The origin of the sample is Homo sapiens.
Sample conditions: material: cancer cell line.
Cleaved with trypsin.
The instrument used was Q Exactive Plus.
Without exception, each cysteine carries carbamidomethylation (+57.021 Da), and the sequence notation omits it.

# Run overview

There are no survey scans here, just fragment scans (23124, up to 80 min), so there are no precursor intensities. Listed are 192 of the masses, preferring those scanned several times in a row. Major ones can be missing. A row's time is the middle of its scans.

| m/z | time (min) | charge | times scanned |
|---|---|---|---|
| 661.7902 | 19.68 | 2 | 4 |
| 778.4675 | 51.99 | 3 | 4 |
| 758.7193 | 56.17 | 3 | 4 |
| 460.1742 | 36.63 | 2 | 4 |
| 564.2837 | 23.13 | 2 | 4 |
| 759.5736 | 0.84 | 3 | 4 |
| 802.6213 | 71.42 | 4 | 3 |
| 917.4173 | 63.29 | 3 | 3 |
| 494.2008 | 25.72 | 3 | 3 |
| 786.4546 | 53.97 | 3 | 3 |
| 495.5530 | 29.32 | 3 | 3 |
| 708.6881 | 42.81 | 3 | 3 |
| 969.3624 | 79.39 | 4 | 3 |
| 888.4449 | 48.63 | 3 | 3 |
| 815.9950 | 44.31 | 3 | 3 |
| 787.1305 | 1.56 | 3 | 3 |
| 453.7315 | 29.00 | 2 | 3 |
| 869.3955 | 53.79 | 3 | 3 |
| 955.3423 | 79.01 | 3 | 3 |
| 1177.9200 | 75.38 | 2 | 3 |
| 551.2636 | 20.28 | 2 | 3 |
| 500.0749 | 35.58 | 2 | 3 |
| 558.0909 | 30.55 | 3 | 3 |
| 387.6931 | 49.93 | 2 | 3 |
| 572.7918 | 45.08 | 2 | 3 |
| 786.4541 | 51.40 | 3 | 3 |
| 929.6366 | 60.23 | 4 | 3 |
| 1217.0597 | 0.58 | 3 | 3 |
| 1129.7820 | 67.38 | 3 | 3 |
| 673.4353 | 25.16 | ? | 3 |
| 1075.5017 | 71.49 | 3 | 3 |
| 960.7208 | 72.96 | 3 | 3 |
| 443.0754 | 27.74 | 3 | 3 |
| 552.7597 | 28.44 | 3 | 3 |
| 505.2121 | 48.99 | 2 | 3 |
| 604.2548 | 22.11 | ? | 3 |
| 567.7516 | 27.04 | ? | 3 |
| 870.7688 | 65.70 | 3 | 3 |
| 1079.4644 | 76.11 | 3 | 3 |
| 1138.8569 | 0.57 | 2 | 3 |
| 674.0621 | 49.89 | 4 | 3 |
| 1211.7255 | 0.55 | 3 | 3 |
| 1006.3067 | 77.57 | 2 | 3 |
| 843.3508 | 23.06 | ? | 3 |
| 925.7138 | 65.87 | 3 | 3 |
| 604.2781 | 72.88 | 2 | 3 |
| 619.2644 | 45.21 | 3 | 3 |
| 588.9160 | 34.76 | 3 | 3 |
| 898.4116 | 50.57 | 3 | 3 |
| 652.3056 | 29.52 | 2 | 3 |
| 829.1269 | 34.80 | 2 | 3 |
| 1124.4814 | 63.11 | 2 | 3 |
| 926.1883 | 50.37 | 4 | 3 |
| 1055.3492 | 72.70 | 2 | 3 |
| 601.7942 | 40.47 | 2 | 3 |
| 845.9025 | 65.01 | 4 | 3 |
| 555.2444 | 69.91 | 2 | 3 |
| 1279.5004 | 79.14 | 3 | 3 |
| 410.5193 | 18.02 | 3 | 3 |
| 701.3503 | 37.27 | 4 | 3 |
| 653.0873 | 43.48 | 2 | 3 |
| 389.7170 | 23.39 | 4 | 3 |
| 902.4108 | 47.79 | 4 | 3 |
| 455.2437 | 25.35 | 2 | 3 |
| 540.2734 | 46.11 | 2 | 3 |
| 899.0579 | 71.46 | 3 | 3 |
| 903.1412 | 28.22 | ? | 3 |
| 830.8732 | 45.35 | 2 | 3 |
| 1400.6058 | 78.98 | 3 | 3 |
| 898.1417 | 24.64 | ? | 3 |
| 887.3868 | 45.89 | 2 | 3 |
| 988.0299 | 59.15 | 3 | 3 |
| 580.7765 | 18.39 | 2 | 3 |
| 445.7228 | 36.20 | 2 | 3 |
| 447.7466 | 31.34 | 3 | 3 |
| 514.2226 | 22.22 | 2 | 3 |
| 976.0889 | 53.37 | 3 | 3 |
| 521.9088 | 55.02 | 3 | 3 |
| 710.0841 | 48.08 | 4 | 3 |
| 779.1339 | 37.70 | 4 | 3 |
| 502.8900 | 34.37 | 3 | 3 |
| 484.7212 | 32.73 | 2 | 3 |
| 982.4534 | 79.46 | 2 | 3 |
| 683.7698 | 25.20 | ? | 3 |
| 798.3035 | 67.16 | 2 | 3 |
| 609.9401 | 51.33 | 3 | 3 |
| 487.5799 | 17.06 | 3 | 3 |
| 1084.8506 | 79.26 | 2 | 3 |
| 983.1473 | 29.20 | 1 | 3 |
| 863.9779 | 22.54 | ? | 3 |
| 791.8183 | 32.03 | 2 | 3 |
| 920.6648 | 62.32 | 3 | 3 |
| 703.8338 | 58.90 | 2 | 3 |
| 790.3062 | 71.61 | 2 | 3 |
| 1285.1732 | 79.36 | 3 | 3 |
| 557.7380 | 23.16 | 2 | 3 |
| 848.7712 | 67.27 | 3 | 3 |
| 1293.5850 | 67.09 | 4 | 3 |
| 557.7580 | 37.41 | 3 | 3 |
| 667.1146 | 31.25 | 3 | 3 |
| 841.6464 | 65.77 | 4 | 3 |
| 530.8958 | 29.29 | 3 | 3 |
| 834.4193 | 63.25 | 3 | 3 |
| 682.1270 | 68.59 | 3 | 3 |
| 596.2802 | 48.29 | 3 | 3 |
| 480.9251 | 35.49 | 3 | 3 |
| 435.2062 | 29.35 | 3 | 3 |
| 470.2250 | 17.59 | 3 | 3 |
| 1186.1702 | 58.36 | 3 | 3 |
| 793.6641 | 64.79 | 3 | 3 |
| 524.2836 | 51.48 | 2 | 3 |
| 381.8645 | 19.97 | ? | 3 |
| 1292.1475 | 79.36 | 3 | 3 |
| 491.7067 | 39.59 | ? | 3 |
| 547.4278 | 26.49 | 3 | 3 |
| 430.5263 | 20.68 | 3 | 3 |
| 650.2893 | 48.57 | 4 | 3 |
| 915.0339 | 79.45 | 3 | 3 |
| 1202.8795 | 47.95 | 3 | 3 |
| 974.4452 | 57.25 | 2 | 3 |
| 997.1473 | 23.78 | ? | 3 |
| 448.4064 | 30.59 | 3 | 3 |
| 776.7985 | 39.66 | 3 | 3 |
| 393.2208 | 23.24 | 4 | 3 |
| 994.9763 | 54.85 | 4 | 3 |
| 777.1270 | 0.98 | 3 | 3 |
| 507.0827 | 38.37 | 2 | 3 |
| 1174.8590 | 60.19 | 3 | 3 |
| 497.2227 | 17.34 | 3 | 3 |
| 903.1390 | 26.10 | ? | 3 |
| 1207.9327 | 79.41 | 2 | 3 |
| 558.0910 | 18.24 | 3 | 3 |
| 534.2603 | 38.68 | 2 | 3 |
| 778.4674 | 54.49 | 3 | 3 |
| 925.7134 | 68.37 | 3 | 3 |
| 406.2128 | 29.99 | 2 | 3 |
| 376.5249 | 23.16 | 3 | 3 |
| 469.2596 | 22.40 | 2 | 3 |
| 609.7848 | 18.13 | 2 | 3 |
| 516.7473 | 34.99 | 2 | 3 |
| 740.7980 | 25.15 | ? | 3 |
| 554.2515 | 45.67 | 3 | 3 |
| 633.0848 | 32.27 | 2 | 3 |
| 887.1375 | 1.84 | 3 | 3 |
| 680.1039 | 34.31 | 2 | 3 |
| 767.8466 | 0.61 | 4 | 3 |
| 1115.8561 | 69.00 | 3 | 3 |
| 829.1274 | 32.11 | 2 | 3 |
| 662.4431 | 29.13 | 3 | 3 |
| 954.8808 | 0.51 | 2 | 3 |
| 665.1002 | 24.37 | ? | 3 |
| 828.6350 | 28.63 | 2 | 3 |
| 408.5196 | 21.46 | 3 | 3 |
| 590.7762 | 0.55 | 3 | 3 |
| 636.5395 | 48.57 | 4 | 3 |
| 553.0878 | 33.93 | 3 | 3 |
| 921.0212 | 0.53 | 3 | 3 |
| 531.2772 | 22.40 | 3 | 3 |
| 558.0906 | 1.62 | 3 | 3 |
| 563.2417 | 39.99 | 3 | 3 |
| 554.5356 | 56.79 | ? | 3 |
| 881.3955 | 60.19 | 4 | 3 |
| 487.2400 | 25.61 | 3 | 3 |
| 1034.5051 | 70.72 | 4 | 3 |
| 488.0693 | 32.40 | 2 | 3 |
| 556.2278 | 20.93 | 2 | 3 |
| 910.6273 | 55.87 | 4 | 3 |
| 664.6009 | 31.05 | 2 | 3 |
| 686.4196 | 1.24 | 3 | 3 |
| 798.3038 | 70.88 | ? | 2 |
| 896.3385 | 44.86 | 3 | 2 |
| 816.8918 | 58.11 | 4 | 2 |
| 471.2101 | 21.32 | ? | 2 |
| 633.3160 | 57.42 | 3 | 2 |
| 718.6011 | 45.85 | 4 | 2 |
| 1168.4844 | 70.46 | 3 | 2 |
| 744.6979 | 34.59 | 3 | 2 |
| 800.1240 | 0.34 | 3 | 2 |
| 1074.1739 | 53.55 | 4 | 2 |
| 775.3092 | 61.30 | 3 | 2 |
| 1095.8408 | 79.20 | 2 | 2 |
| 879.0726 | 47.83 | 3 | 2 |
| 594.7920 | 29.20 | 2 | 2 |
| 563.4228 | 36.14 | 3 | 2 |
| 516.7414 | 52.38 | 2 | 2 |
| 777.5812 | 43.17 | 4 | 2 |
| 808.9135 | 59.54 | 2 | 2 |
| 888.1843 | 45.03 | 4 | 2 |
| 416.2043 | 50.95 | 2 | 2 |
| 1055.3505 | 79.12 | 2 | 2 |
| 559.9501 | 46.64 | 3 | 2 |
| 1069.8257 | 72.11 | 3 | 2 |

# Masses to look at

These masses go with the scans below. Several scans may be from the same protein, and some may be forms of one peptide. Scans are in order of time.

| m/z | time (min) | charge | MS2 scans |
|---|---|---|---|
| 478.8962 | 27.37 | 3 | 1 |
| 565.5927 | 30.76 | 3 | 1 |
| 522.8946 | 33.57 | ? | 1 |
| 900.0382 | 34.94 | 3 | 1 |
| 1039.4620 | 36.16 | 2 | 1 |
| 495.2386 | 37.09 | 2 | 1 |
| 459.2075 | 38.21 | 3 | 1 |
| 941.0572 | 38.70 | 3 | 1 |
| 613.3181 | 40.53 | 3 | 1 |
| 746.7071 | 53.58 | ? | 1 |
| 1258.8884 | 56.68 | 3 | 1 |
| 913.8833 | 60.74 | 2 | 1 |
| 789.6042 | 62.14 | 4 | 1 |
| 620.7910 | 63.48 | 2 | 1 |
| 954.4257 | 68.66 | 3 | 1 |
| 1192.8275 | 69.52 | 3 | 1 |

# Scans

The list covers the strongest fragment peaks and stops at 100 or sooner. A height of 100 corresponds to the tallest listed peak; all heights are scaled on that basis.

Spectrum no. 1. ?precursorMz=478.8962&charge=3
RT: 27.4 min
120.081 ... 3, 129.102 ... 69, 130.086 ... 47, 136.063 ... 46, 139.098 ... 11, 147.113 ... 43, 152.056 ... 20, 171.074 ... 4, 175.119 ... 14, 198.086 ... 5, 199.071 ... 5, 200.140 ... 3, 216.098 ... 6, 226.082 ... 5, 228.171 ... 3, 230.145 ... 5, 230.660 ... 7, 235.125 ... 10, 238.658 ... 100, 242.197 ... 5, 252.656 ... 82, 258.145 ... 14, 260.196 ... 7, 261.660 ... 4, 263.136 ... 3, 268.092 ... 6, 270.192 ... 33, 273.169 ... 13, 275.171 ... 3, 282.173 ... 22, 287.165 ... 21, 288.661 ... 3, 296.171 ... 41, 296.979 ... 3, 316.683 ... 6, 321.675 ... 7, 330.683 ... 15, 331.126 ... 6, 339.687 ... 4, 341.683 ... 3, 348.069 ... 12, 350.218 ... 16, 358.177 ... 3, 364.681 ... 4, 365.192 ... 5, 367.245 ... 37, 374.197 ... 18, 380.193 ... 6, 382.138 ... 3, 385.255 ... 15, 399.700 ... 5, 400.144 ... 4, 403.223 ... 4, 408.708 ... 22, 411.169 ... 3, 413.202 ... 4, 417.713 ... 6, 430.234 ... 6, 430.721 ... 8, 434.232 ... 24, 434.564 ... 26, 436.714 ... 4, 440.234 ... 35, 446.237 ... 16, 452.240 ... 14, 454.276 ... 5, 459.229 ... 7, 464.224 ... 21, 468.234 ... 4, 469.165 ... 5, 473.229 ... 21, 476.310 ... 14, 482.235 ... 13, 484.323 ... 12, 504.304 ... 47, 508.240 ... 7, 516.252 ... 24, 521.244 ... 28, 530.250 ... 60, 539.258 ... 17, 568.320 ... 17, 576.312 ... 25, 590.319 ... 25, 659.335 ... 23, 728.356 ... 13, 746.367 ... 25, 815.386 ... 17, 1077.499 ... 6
Rank 1: RLPHSSS[Phospho]SENIK
Confidence: 0.80
Alternative assignments: RLPHSS[Phospho]SSENIK [0.10]
Identified fragments (first sequence): 129.102 -> y1-H2O, 130.086 -> y1-NH3, 147.113 -> y1, 175.119 -> b3-H2O++, 242.197 -> a2, 252.656 -> b4++, 260.196 -> y2, 270.192 -> b2, 287.165 -> b5-H2O++, 296.171 -> b5++, 330.683 -> b6-H2O++, 331.126 -> internal SEN, 339.687 -> b6++, 350.218 -> b3-NH3, 367.245 -> b3, 374.197 -> b7-H3PO4++, 417.713 -> b8-H3PO4++, 446.237 -> p-H3PO4+++, 476.310 -> a4, 482.235 -> b9-H3PO4++, 504.304 -> b4, 539.258 -> b10-H3PO4++, 590.319 -> y5, 659.335 -> y6-H3PO4, 746.367 -> y7-H3PO4, 1077.499 -> b10-H3PO4

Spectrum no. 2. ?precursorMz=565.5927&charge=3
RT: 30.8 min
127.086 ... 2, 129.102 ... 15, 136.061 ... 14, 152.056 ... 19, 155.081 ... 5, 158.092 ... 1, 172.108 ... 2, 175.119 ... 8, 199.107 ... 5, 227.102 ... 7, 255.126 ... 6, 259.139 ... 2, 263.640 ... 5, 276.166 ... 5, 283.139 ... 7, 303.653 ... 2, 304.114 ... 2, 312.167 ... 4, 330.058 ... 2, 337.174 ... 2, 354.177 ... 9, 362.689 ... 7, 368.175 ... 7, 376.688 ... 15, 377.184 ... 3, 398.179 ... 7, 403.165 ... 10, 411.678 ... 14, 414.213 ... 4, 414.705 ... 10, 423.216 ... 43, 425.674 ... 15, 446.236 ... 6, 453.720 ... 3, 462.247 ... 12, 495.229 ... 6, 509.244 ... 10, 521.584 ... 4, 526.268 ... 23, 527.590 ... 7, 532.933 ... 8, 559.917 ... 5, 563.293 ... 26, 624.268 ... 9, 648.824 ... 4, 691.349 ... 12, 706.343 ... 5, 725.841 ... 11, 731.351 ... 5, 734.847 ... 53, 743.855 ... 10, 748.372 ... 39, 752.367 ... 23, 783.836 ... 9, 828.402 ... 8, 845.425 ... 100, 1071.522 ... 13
Rank 1: KGDRS[Phospho]PEPGQTWTR
Confidence: 0.99
Identified fragments: 127.086 -> internal PG-CO, 155.081 -> internal PG, 158.092 -> y1-NH3, 175.119 -> y1, 199.107 -> internal PE-CO, 227.102 -> internal PE, 259.139 -> y2-NH3, 263.640 -> b5-H3PO4++, 276.166 -> y2, 283.139 -> b3-H2O, 304.114 -> b5-NH3++, 312.167 -> b6-H3PO4++, 337.174 -> y5-H2O++, 376.688 -> b7-H3PO4++, 414.213 -> y7-H2O++, 414.705 -> y7-NH3++, 423.216 -> y7++, 425.674 -> b7++, 453.720 -> b9-H3PO4++, 462.247 -> y3, 526.268 -> b5-H3PO4, 532.933 -> p-H3PO4+++, 559.917 -> p-NH3+++, 563.293 -> y4, 648.824 -> y11-H3PO4++, 691.349 -> y5, 706.343 -> y12-H3PO4++, 731.351 -> y6-NH3, 734.847 -> y13-H3PO4++, 748.372 -> y6, 752.367 -> b7-H3PO4, 783.836 -> y13++, 828.402 -> y7-NH3, 845.425 -> y7, 1071.522 -> y9

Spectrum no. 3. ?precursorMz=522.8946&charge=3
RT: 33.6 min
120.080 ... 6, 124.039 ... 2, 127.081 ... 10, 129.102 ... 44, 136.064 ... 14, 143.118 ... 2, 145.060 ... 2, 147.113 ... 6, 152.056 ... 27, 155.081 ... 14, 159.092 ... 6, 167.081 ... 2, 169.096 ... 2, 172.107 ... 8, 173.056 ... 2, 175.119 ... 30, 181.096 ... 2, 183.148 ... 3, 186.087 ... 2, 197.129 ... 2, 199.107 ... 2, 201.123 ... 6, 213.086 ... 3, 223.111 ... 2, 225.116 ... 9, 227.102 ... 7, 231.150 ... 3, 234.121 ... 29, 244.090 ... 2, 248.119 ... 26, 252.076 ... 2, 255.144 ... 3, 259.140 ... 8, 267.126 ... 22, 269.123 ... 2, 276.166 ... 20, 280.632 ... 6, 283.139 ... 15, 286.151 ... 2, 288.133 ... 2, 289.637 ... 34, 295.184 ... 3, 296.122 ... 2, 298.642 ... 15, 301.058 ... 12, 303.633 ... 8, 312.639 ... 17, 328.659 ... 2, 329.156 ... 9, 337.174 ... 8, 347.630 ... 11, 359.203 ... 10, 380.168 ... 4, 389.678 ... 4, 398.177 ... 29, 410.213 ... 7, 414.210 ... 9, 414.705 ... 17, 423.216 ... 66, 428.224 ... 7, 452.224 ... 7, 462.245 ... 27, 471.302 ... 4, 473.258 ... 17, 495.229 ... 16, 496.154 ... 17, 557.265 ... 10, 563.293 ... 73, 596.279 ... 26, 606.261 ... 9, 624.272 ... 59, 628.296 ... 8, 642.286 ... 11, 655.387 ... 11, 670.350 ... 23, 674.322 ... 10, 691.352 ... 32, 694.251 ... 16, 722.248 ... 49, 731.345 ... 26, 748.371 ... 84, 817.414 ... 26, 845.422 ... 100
Compared with scan 2, this peptide measures about 128.09 Da lighter. The peaks in common include that scan's y1, y2, y3, y4, y5, y6, y7 and y7++.
Rank 1: GDRS[Phospho]PEPGQTWTR
Confidence: 0.99
Identified fragments: 145.060 -> a2, 155.081 -> internal PG, 159.092 -> Imm-W, 173.056 -> b2, 175.119 -> y1, 186.087 -> internal GQ, 199.107 -> internal PE-CO, 223.111 -> y3-NH3++, 227.102 -> internal PE, 248.119 -> b5-H3PO4++, 259.140 -> y2-NH3, 276.166 -> y2, 283.139 -> internal PGQ, 288.133 -> internal TW, 312.639 -> b6-H3PO4++, 329.156 -> b3, 337.174 -> y5-H2O++, 389.678 -> b8-H3PO4++, 398.177 -> b4-H3PO4, 414.210 -> y7-H2O++, 414.705 -> y7-NH3++, 423.216 -> y7++, 462.245 -> y3, 495.229 -> b5-H3PO4, 496.154 -> b4, 563.293 -> y4, 624.272 -> b6-H3PO4, 674.322 -> y5-NH3, 691.352 -> y5, 694.251 -> a6, 722.248 -> b6, 731.345 -> y6-NH3, 748.371 -> y6, 845.422 -> y7

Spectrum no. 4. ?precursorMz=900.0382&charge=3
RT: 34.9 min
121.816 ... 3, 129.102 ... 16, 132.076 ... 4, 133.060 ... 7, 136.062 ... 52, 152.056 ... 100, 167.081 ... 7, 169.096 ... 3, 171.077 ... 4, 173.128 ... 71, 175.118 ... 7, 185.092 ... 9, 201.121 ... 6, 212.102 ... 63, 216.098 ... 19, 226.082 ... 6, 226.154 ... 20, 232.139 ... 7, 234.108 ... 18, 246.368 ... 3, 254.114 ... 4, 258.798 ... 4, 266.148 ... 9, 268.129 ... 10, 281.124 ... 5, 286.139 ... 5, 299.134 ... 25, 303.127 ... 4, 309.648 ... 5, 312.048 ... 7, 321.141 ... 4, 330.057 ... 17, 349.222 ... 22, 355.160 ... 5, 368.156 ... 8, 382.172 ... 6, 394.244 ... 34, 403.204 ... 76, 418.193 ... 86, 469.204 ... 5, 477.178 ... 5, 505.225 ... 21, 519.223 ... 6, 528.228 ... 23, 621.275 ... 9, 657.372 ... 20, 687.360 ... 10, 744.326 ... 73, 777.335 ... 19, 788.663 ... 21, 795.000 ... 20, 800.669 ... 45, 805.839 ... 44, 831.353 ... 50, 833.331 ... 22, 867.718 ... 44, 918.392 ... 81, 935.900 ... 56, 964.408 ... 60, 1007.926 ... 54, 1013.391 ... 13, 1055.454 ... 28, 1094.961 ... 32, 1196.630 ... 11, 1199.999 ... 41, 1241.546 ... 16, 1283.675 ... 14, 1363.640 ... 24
Rank 1: SIPNSSSGPYGS[Phospho]QDSVHSSPEDGGGGR
Confidence: 0.98
Identified fragments: 167.081 -> internal SP-H2O, 173.128 -> a2, 175.118 -> y1, 185.092 -> internal SP, 201.121 -> b2, 212.102 -> internal PN, 232.139 -> y2, 281.124 -> internal PNS-H2O, 299.134 -> internal PNS, 403.204 -> y5, 519.223 -> y11-H2O++, 528.228 -> y11++, 621.275 -> y13++, 744.326 -> y8, 777.335 -> y16-H3PO4++, 805.839 -> y17-H3PO4++, 831.353 -> y9, 833.331 -> y25+++, 918.392 -> y10, 935.900 -> y19-H3PO4++, 964.408 -> y20-H3PO4++, 1007.926 -> y21-H3PO4++, 1013.391 -> y20++, 1055.454 -> y11, 1094.961 -> y23-H3PO4++, 1241.546 -> y13

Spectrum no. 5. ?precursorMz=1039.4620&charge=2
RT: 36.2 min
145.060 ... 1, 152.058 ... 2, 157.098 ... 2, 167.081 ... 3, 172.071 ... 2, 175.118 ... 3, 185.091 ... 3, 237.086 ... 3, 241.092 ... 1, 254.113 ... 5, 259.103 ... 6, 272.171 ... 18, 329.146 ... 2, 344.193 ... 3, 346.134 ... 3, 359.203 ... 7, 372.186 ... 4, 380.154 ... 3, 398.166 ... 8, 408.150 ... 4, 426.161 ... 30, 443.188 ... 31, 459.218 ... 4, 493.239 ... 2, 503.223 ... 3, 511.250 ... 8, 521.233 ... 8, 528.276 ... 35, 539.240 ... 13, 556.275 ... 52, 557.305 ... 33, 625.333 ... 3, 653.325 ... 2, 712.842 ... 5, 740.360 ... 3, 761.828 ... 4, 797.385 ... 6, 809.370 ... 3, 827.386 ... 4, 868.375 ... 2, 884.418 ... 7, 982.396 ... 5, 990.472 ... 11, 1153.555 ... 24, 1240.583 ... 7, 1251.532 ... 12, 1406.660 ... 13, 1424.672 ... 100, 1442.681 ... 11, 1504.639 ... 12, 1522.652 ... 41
Rank 1: PSSGNIPSSPTASGGGS[Phospho]PTSPR
Confidence: 0.90
Alternative assignments: PSSGNIPSSPTAS[Phospho]GGGSPTSPR [0.10]
Identified fragments (first sequence): 145.060 -> internal SG, 157.098 -> a2, 167.081 -> b2-H2O, 172.071 -> internal GN, 175.118 -> y1, 185.091 -> b2, 241.092 -> internal SGN-H2O, 254.113 -> b3-H2O, 259.103 -> internal SGN, 272.171 -> y2, 329.146 -> b4, 346.134 -> internal SSGN, 359.203 -> y3, 372.186 -> internal SGNI, 426.161 -> b5-NH3, 443.188 -> b5, 528.276 -> a6, 539.240 -> b6-NH3, 556.275 -> b6, 557.305 -> y5, 625.333 -> a7, 653.325 -> b7, 712.842 -> y16-H3PO4++, 740.360 -> b8, 761.828 -> y16++, 797.385 -> y9-H3PO4, 809.370 -> b9-H2O, 827.386 -> b9, 884.418 -> y10-H3PO4, 982.396 -> y10, 990.472 -> p-H3PO4++, 1153.555 -> y13-H3PO4, 1240.583 -> b14, 1251.532 -> y13, 1424.672 -> y16-H3PO4, 1504.639 -> y16-H2O, 1522.652 -> y16

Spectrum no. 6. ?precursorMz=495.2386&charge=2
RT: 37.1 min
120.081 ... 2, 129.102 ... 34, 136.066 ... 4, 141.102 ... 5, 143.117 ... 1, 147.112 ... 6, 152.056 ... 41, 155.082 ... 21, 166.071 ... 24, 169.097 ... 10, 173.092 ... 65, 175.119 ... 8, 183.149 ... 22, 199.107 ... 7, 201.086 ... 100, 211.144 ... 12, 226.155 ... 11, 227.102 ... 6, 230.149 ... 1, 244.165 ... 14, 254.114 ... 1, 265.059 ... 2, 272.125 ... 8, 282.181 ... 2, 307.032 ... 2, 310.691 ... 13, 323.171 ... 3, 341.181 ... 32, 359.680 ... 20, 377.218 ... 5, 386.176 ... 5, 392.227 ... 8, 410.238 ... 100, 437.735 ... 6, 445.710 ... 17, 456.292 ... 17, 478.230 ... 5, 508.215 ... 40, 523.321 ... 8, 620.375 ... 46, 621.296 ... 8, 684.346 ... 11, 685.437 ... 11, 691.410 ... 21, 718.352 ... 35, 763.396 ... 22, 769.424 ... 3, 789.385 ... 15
Rank 1: AEAPLPS[Phospho]PK
Confidence: 0.99
Identified fragments: 129.102 -> y1-H2O, 141.102 -> internal AP-CO, 147.112 -> y1, 169.097 -> internal AP, 173.092 -> a2, 183.149 -> internal PL-CO, 201.086 -> b2, 211.144 -> internal PL, 226.155 -> y2-H2O, 244.165 -> y2, 254.114 -> b3-H2O, 265.059 -> internal PS[Phospho], 272.125 -> b3, 282.181 -> internal APL, 310.691 -> y6-H3PO4++, 359.680 -> y6++, 410.238 -> y4-H3PO4, 508.215 -> y4, 523.321 -> y5-H3PO4, 620.375 -> y6-H3PO4, 621.296 -> y5, 691.410 -> y7-H3PO4, 718.352 -> y6, 789.385 -> y7

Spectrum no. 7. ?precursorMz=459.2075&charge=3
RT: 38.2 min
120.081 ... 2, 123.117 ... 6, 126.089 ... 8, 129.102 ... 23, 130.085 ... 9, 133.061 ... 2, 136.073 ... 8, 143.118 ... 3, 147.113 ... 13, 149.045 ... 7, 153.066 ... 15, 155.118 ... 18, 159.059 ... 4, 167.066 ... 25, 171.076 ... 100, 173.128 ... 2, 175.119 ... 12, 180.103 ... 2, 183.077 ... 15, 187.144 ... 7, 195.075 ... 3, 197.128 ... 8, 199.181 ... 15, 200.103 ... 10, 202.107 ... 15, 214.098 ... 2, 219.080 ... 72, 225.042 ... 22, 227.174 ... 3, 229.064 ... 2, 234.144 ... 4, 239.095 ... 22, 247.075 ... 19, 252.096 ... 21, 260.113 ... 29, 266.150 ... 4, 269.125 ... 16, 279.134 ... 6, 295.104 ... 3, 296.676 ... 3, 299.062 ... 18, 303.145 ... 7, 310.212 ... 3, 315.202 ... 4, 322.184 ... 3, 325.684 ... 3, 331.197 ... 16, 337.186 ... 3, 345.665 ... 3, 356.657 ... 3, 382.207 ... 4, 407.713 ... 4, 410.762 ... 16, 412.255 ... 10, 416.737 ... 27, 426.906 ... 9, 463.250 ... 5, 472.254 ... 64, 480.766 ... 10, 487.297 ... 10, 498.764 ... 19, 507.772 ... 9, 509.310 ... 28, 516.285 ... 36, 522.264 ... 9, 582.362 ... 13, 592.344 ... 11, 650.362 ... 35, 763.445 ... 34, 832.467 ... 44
Rank 1: DMAQS[Phospho]IYRPSK
Confidence: 0.99
Identified fragments: 129.102 -> y1-H2O, 130.085 -> y1-NH3, 147.113 -> y1, 219.080 -> a2, 229.064 -> b2-H2O, 234.144 -> y2, 247.075 -> b2, 325.684 -> y5++, 331.197 -> y3, 416.737 -> y7-H3PO4++, 480.766 -> y8-H3PO4++, 487.297 -> y4, 516.285 -> y9-H3PO4++, 650.362 -> y5, 763.445 -> y6, 832.467 -> y7-H3PO4

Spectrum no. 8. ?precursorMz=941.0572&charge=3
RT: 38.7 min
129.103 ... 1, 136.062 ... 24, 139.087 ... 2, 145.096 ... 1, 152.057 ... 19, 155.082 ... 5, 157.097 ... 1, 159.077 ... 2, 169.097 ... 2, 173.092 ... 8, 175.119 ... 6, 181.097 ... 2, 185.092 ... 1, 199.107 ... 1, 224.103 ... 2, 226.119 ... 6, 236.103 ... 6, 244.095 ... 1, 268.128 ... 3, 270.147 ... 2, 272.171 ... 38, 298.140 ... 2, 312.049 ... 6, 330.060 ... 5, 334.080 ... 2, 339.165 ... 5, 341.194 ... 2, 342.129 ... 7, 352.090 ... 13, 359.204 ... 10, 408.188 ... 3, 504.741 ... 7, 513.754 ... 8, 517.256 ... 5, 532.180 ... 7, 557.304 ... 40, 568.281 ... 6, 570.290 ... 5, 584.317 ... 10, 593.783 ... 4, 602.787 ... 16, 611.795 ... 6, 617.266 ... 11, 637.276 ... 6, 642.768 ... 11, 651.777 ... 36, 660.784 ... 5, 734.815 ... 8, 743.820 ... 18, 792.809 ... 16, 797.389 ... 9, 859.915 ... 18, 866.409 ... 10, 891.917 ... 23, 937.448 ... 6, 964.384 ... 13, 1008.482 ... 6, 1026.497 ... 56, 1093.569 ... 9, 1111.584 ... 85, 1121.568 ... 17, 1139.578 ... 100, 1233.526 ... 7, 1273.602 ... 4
Rank 1: ATASPRPSSGNIPSS[Phospho]PT[Phospho]ASGGGS[Phospho]PTSPR
Confidence: 0.45
Alternative assignments: ATASPRPSSGNIPS[Phospho]SPT[Phospho]ASGGGS[Phospho]PTSPR [0.30]; ATASPRPSSGNIPS[Phospho]S[Phospho]PTASGGGS[Phospho]PTSPR [0.05]
Identified fragments (first sequence): 145.096 -> a2, 155.082 -> b2-H2O, 157.097 -> internal SP-CO, 159.077 -> internal AS, 173.092 -> b2, 175.119 -> y1, 181.097 -> internal PT-H2O, 185.092 -> internal SP, 199.107 -> internal PT, 226.119 -> b3-H2O, 272.171 -> y2, 334.080 -> internal PSS[Phospho]-H2O, 341.194 -> y3-H2O, 352.090 -> internal PSS[Phospho], 359.204 -> y3, 513.754 -> b11++, 557.304 -> y5, 570.290 -> b12++, 584.317 -> b6, 617.266 -> y13-H3PO4++, 792.809 -> y16-H3PO4++, 797.389 -> y9-H3PO4, 964.384 -> y10-H2O, 1008.482 -> b11-H2O, 1026.497 -> b11, 1111.584 -> a12, 1121.568 -> b12-H2O, 1139.578 -> b12, 1233.526 -> y13-H3PO4

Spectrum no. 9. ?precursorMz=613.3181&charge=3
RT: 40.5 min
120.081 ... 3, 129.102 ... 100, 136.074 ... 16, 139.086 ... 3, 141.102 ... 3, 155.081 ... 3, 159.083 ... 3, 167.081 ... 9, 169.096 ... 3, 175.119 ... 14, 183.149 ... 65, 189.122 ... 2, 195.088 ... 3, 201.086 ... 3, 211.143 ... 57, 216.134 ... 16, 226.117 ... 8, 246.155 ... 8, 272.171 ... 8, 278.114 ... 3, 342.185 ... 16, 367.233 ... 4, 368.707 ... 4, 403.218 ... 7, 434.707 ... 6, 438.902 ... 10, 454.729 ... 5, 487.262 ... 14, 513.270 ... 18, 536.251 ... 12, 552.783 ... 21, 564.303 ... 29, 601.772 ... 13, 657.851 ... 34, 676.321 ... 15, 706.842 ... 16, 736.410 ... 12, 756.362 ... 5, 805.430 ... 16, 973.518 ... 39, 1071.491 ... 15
Rank 1: SKPIPIMPAS[Phospho]PQKGHAV
Confidence: 0.90
Identified fragments: 189.122 -> y2, 216.134 -> b2, 342.185 -> internal PIM, 368.707 -> y7++, 403.218 -> y8-H3PO4++, 487.262 -> y10-H3PO4++, 536.251 -> y10++, 552.783 -> y11-H3PO4++, 601.772 -> y11++, 657.851 -> y13-H3PO4++, 706.842 -> y13++, 736.410 -> y7, 805.430 -> y8-H3PO4, 973.518 -> y10-H3PO4, 1071.491 -> y10

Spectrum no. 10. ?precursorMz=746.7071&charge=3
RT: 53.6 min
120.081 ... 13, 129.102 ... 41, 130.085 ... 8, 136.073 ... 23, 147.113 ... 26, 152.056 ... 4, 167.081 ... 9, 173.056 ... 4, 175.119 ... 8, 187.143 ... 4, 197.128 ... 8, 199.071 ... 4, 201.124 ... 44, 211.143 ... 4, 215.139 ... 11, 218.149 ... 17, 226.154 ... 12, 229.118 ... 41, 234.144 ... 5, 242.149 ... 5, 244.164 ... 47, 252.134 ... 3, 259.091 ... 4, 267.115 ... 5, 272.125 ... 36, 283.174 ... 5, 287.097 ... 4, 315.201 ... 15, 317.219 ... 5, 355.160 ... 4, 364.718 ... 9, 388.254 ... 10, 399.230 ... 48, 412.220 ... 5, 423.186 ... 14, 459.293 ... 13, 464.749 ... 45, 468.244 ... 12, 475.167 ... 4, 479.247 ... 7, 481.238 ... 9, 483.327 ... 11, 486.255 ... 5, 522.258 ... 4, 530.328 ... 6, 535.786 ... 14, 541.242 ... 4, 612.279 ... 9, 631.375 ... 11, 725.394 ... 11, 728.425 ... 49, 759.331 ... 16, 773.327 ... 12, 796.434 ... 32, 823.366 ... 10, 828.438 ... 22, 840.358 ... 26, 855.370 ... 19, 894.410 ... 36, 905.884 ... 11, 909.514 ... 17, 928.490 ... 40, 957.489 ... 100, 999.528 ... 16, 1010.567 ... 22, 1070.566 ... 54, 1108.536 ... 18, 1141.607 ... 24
Rank 1: KGAILSEEELAAMS[Phospho]PTAAAVAK
Confidence: 0.99
Identified fragments: 120.081 -> b3-H2O++, 129.102 -> y1-H2O, 130.085 -> y1-NH3, 147.113 -> y1, 201.124 -> y2-NH3, 218.149 -> y2, 242.149 -> internal GAI, 259.091 -> internal EE, 317.219 -> y3, 364.718 -> y8++, 388.254 -> y4, 399.230 -> y9-H3PO4++, 412.220 -> internal PTAAA, 459.293 -> y5, 464.749 -> y10-H3PO4++, 475.167 -> internal SEEE, 479.247 -> b9++, 483.327 -> b5, 530.328 -> y6, 535.786 -> b10++, 631.375 -> y7, 728.425 -> y8, 828.438 -> b8, 928.490 -> y10-H3PO4, 957.489 -> b9, 999.528 -> y11-H3PO4, 1070.566 -> b10, 1141.607 -> b11

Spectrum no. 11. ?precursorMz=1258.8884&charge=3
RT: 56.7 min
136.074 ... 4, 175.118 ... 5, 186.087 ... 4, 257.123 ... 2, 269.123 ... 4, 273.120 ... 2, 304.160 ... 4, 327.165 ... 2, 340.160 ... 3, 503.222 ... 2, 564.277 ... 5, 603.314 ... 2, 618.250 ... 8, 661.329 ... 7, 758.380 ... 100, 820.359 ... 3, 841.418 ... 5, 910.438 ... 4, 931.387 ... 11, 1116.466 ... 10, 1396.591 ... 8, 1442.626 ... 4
Rank 1: GQPGNAYDGAGQPSAAYLSMSQGAVANANST[Phospho]PPPYER
Confidence: 0.80
Alternative assignments: GQPGNAYDGAGQPSAAYLSMSQGAVANANS[Phospho]TPPPYER [0.10]
Identified fragments (first sequence): 136.074 -> Imm-Y, 175.118 -> y1, 186.087 -> b2, 257.123 -> internal AGQ, 269.123 -> internal PGN, 273.120 -> internal SQG, 304.160 -> y2, 327.165 -> internal PSAA, 340.160 -> b4, 503.222 -> internal PGNAY, 564.277 -> y4, 603.314 -> internal PSAAYL, 618.250 -> internal PGNAYD, 661.329 -> y5, 758.380 -> y6, 841.418 -> y7-H3PO4, 931.387 -> b10, 1116.466 -> b12, 1396.591 -> y12, 1442.626 -> b16

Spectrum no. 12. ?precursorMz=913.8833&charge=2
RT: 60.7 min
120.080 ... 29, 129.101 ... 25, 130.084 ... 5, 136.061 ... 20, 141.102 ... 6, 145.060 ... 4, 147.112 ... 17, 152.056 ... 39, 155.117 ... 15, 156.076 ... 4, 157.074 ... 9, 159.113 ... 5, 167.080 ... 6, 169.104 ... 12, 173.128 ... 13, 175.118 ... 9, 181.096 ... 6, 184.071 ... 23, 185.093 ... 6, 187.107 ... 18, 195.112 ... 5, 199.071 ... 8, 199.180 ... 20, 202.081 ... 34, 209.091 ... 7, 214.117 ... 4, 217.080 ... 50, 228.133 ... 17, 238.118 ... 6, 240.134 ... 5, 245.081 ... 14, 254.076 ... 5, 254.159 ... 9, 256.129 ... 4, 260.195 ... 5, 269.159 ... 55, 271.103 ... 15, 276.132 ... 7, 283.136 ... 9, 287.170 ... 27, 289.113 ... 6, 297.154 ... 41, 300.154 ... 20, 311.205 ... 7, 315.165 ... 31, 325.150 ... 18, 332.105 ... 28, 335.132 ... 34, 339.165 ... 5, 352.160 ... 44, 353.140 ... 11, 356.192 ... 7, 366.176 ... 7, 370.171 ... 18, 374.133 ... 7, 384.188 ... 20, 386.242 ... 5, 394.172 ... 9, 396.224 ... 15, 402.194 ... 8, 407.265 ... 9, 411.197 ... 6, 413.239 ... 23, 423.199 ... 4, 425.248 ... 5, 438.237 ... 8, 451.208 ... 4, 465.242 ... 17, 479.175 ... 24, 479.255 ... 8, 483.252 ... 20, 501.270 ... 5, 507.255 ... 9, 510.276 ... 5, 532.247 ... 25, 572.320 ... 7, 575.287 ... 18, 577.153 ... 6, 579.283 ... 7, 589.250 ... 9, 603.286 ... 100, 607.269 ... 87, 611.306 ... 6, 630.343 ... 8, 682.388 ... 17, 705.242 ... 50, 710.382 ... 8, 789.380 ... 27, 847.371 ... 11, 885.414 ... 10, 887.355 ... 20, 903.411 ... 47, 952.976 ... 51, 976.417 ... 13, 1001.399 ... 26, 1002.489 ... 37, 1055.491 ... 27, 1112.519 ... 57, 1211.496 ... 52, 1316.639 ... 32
Rank 1: GGSISVQVNS[Phospho]IKFDS[Phospho]E
Confidence: 0.99
Identified fragments: 120.080 -> Imm-F, 184.071 -> b3-H2O, 202.081 -> b3, 217.080 -> y2-H3PO4, 287.170 -> a4, 297.154 -> b4-H2O, 315.165 -> b4, 332.105 -> y3-H3PO4, 384.188 -> b5-H2O, 402.194 -> b5, 479.175 -> y4-H3PO4, 483.252 -> b6-H2O, 501.270 -> b6, 577.153 -> y4, 607.269 -> y5-H3PO4, 611.306 -> b7-H2O, 705.242 -> y5, 710.382 -> b8-H2O, 887.355 -> y7-H3PO4, 1001.399 -> y8-H3PO4

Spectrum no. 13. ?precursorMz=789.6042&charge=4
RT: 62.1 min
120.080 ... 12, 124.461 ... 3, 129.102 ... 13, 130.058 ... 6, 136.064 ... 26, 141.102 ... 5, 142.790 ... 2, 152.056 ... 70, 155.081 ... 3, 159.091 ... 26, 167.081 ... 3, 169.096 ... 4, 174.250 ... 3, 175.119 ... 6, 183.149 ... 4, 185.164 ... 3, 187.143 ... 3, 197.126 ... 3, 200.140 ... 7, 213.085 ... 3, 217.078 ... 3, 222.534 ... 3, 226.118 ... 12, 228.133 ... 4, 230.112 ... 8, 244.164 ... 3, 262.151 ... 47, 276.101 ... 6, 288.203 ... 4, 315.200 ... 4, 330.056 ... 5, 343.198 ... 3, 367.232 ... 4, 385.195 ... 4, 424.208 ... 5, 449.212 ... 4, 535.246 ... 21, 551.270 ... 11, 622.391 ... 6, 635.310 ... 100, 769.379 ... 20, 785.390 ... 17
Rank 1: ASALLFS[Phospho]SDEEDQWNIPASQTHLASDSR
Confidence: 0.50
Alternative assignments: ASALLFSS[Phospho]DEEDQWNIPASQTHLASDSR [0.40]
Identified fragments (first sequence): 120.080 -> Imm-F, 141.102 -> internal PA-CO, 159.091 -> Imm-W, 169.096 -> internal PA, 175.119 -> y1, 200.140 -> internal NI-CO, 228.133 -> internal NI, 230.112 -> b3, 262.151 -> y2, 315.200 -> a4, 343.198 -> b4, 535.246 -> y5, 551.270 -> y10++, 635.310 -> y12++, 785.390 -> y7

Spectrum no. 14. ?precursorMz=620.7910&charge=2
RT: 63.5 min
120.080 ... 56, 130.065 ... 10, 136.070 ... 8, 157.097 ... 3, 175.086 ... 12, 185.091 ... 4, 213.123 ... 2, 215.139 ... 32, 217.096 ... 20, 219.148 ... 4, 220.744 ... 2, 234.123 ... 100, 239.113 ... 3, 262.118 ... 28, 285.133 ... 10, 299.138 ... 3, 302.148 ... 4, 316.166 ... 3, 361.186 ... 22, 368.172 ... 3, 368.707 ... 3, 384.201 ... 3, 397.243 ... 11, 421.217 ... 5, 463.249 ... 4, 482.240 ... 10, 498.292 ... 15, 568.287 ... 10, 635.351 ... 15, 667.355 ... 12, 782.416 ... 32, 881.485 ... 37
Rank 1: NFVFHTLS[Phospho]PV
Confidence: 0.98
Identified fragments: 120.080 -> Imm-F, 215.139 -> y2, 234.123 -> a2, 239.113 -> internal HT, 262.118 -> b2, 285.133 -> internal FH, 361.186 -> b3, 384.201 -> internal VFH, 397.243 -> y4-H3PO4, 421.217 -> b7-H2O++, 498.292 -> y5-H3PO4, 635.351 -> y6-H3PO4, 782.416 -> y7-H3PO4, 881.485 -> y8-H3PO4

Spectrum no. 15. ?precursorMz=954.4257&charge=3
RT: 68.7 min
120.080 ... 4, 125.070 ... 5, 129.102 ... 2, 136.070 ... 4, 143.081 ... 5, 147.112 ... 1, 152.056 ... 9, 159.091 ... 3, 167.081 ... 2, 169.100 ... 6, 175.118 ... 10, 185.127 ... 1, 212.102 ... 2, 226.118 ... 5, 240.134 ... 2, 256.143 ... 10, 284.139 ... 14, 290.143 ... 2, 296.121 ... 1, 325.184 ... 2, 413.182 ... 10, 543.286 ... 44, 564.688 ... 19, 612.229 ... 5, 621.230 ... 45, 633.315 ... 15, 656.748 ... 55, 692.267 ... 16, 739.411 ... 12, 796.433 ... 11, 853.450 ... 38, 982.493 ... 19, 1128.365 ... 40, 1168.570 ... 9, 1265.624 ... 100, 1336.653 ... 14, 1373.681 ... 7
Rank 1: AAS[Phospho]GEDSTEEALAAAAAPWEGGPVPGVDR
Confidence: 0.40
Alternative assignments: AASGEDS[Phospho]TEEALAAAAAPWEGGPVPGVDR [0.30]; AASGEDST[Phospho]EEALAAAAAPWEGGPVPGVDR [0.15]
Identified fragments (first sequence): 125.070 -> b2-H2O, 143.081 -> b2, 159.091 -> Imm-W, 175.118 -> y1, 185.127 -> internal AL, 212.102 -> b3-H3PO4, 240.134 -> internal AAP, 256.143 -> internal PW-CO, 284.139 -> internal PW, 290.143 -> y2, 413.182 -> internal PWE, 543.286 -> y5, 633.315 -> y12++, 739.411 -> y7, 796.433 -> y8, 853.450 -> y9, 982.493 -> y10, 1128.365 -> b11, 1168.570 -> y11, 1265.624 -> y12, 1336.653 -> y13

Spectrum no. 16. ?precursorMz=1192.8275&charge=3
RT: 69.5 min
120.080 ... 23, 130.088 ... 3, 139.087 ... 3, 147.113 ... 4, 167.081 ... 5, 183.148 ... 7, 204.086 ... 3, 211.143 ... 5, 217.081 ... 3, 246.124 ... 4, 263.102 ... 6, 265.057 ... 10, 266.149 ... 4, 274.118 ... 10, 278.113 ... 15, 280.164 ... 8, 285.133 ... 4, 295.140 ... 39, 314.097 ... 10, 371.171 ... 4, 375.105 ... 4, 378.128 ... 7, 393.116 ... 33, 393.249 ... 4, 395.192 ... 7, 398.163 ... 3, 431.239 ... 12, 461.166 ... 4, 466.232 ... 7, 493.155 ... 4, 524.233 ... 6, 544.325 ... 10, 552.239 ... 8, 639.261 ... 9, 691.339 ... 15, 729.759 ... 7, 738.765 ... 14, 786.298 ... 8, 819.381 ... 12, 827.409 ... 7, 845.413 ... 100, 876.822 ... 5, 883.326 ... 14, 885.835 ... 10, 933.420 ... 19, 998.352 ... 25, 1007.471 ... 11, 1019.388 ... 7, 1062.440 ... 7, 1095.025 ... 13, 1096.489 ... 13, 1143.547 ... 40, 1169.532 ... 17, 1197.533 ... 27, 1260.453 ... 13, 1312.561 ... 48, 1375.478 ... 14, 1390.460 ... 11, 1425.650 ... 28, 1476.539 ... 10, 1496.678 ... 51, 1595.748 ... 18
Rank 1: S[Phospho]PQPPAEEDEDDFDDTLVAIDTYNCDLHFK
Confidence: 0.99
Identified fragments: 120.080 -> Imm-F, 130.088 -> y1-NH3, 147.113 -> y1, 167.081 -> b2-H3PO4, 217.081 -> internal DT, 263.102 -> internal DF, 265.057 -> b2, 266.149 -> internal PPA, 278.113 -> internal YN, 285.133 -> internal HF, 295.140 -> b3-H3PO4, 375.105 -> b3-H2O, 378.128 -> internal DDF, 393.116 -> b3, 395.192 -> internal PPAE, 431.239 -> y3, 493.155 -> internal DDFD, 524.233 -> internal PPAEE, 544.325 -> y4, 639.261 -> internal PPAEED, 819.381 -> y6, 933.420 -> y7, 1062.440 -> b10-H3PO4, 1096.489 -> y8, 1197.533 -> y9, 1312.561 -> y10, 1390.460 -> b12, 1425.650 -> y11, 1496.678 -> y12, 1595.748 -> y13

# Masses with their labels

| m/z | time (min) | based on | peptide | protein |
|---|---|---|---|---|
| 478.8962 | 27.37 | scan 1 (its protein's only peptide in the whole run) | RLPHSSS[Phospho]SENIK (site uncertain) | SSH2 (rests on one peptide) |
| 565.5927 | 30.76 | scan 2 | KGDRS[Phospho]PEPGQTWTR | AHNAK |
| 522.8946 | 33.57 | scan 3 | GDRS[Phospho]PEPGQTWTR | AHNAK |
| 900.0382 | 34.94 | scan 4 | SIPNSSSGPYGS[Phospho]QDSVHSSPEDGGGGR | ZNRF2 |
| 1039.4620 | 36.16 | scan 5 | PSSGNIPSSPTASGGGS[Phospho]PTSPR (site uncertain) | BIN2 |
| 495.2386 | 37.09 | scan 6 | AEAPLPS[Phospho]PK | AHNAK |
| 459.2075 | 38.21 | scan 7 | DMAQS[Phospho]IYRPSK | SNW1 |
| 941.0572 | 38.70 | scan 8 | ATASPRPSSGNIPSS[Phospho]PT[Phospho]ASGGGS[Phospho]PTSPR (site uncertain) | BIN2 |
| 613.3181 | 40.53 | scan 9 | SKPIPIMPAS[Phospho]PQKGHAV | DNM1L |
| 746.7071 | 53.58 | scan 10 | KGAILSEEELAAMS[Phospho]PTAAAVAK | TPR |
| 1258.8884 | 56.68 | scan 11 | GQPGNAYDGAGQPSAAYLSMSQGAVANANST[Phospho]PPPYER (site uncertain) | RBM14 |
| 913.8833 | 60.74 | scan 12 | GGSISVQVNS[Phospho]IKFDS[Phospho]E | NOLC1 |
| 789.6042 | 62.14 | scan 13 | ASALLFS[Phospho]SDEEDQWNIPASQTHLASDSR (site uncertain) | WASHC2A (or a close relative) |
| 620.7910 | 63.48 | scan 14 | NFVFHTLS[Phospho]PV | CLSPN |
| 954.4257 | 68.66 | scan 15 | AAS[Phospho]GEDSTEEALAAAAAPWEGGPVPGVDR (site uncertain) | WASHC2A |
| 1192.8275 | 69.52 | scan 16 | S[Phospho]PQPPAEEDEDDFDDTLVAIDTYNCDLHFK | HNRNPUL1 |

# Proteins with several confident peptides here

- Scans 2, 3 and 6: 3 peptides of Neuroblast differentiation-associated protein AHNAK (AHNAK, Q09666). These scans cover residues 89-102 and 5104-5112 of its 5890 residues.
- Scans 5 and 8: 2 peptides of Bridging integrator 2 (BIN2, Q9UBW5). These scans cover residues 422-449 of its 565 residues.
- Scans 13 and 15: 2 peptides of WASH complex subunit 2A (WASHC2A, Q641Q2). These scans cover residues 613-640 and 1085-1113 of its 1341 residues. 1 of the peptides could also come from a close relative.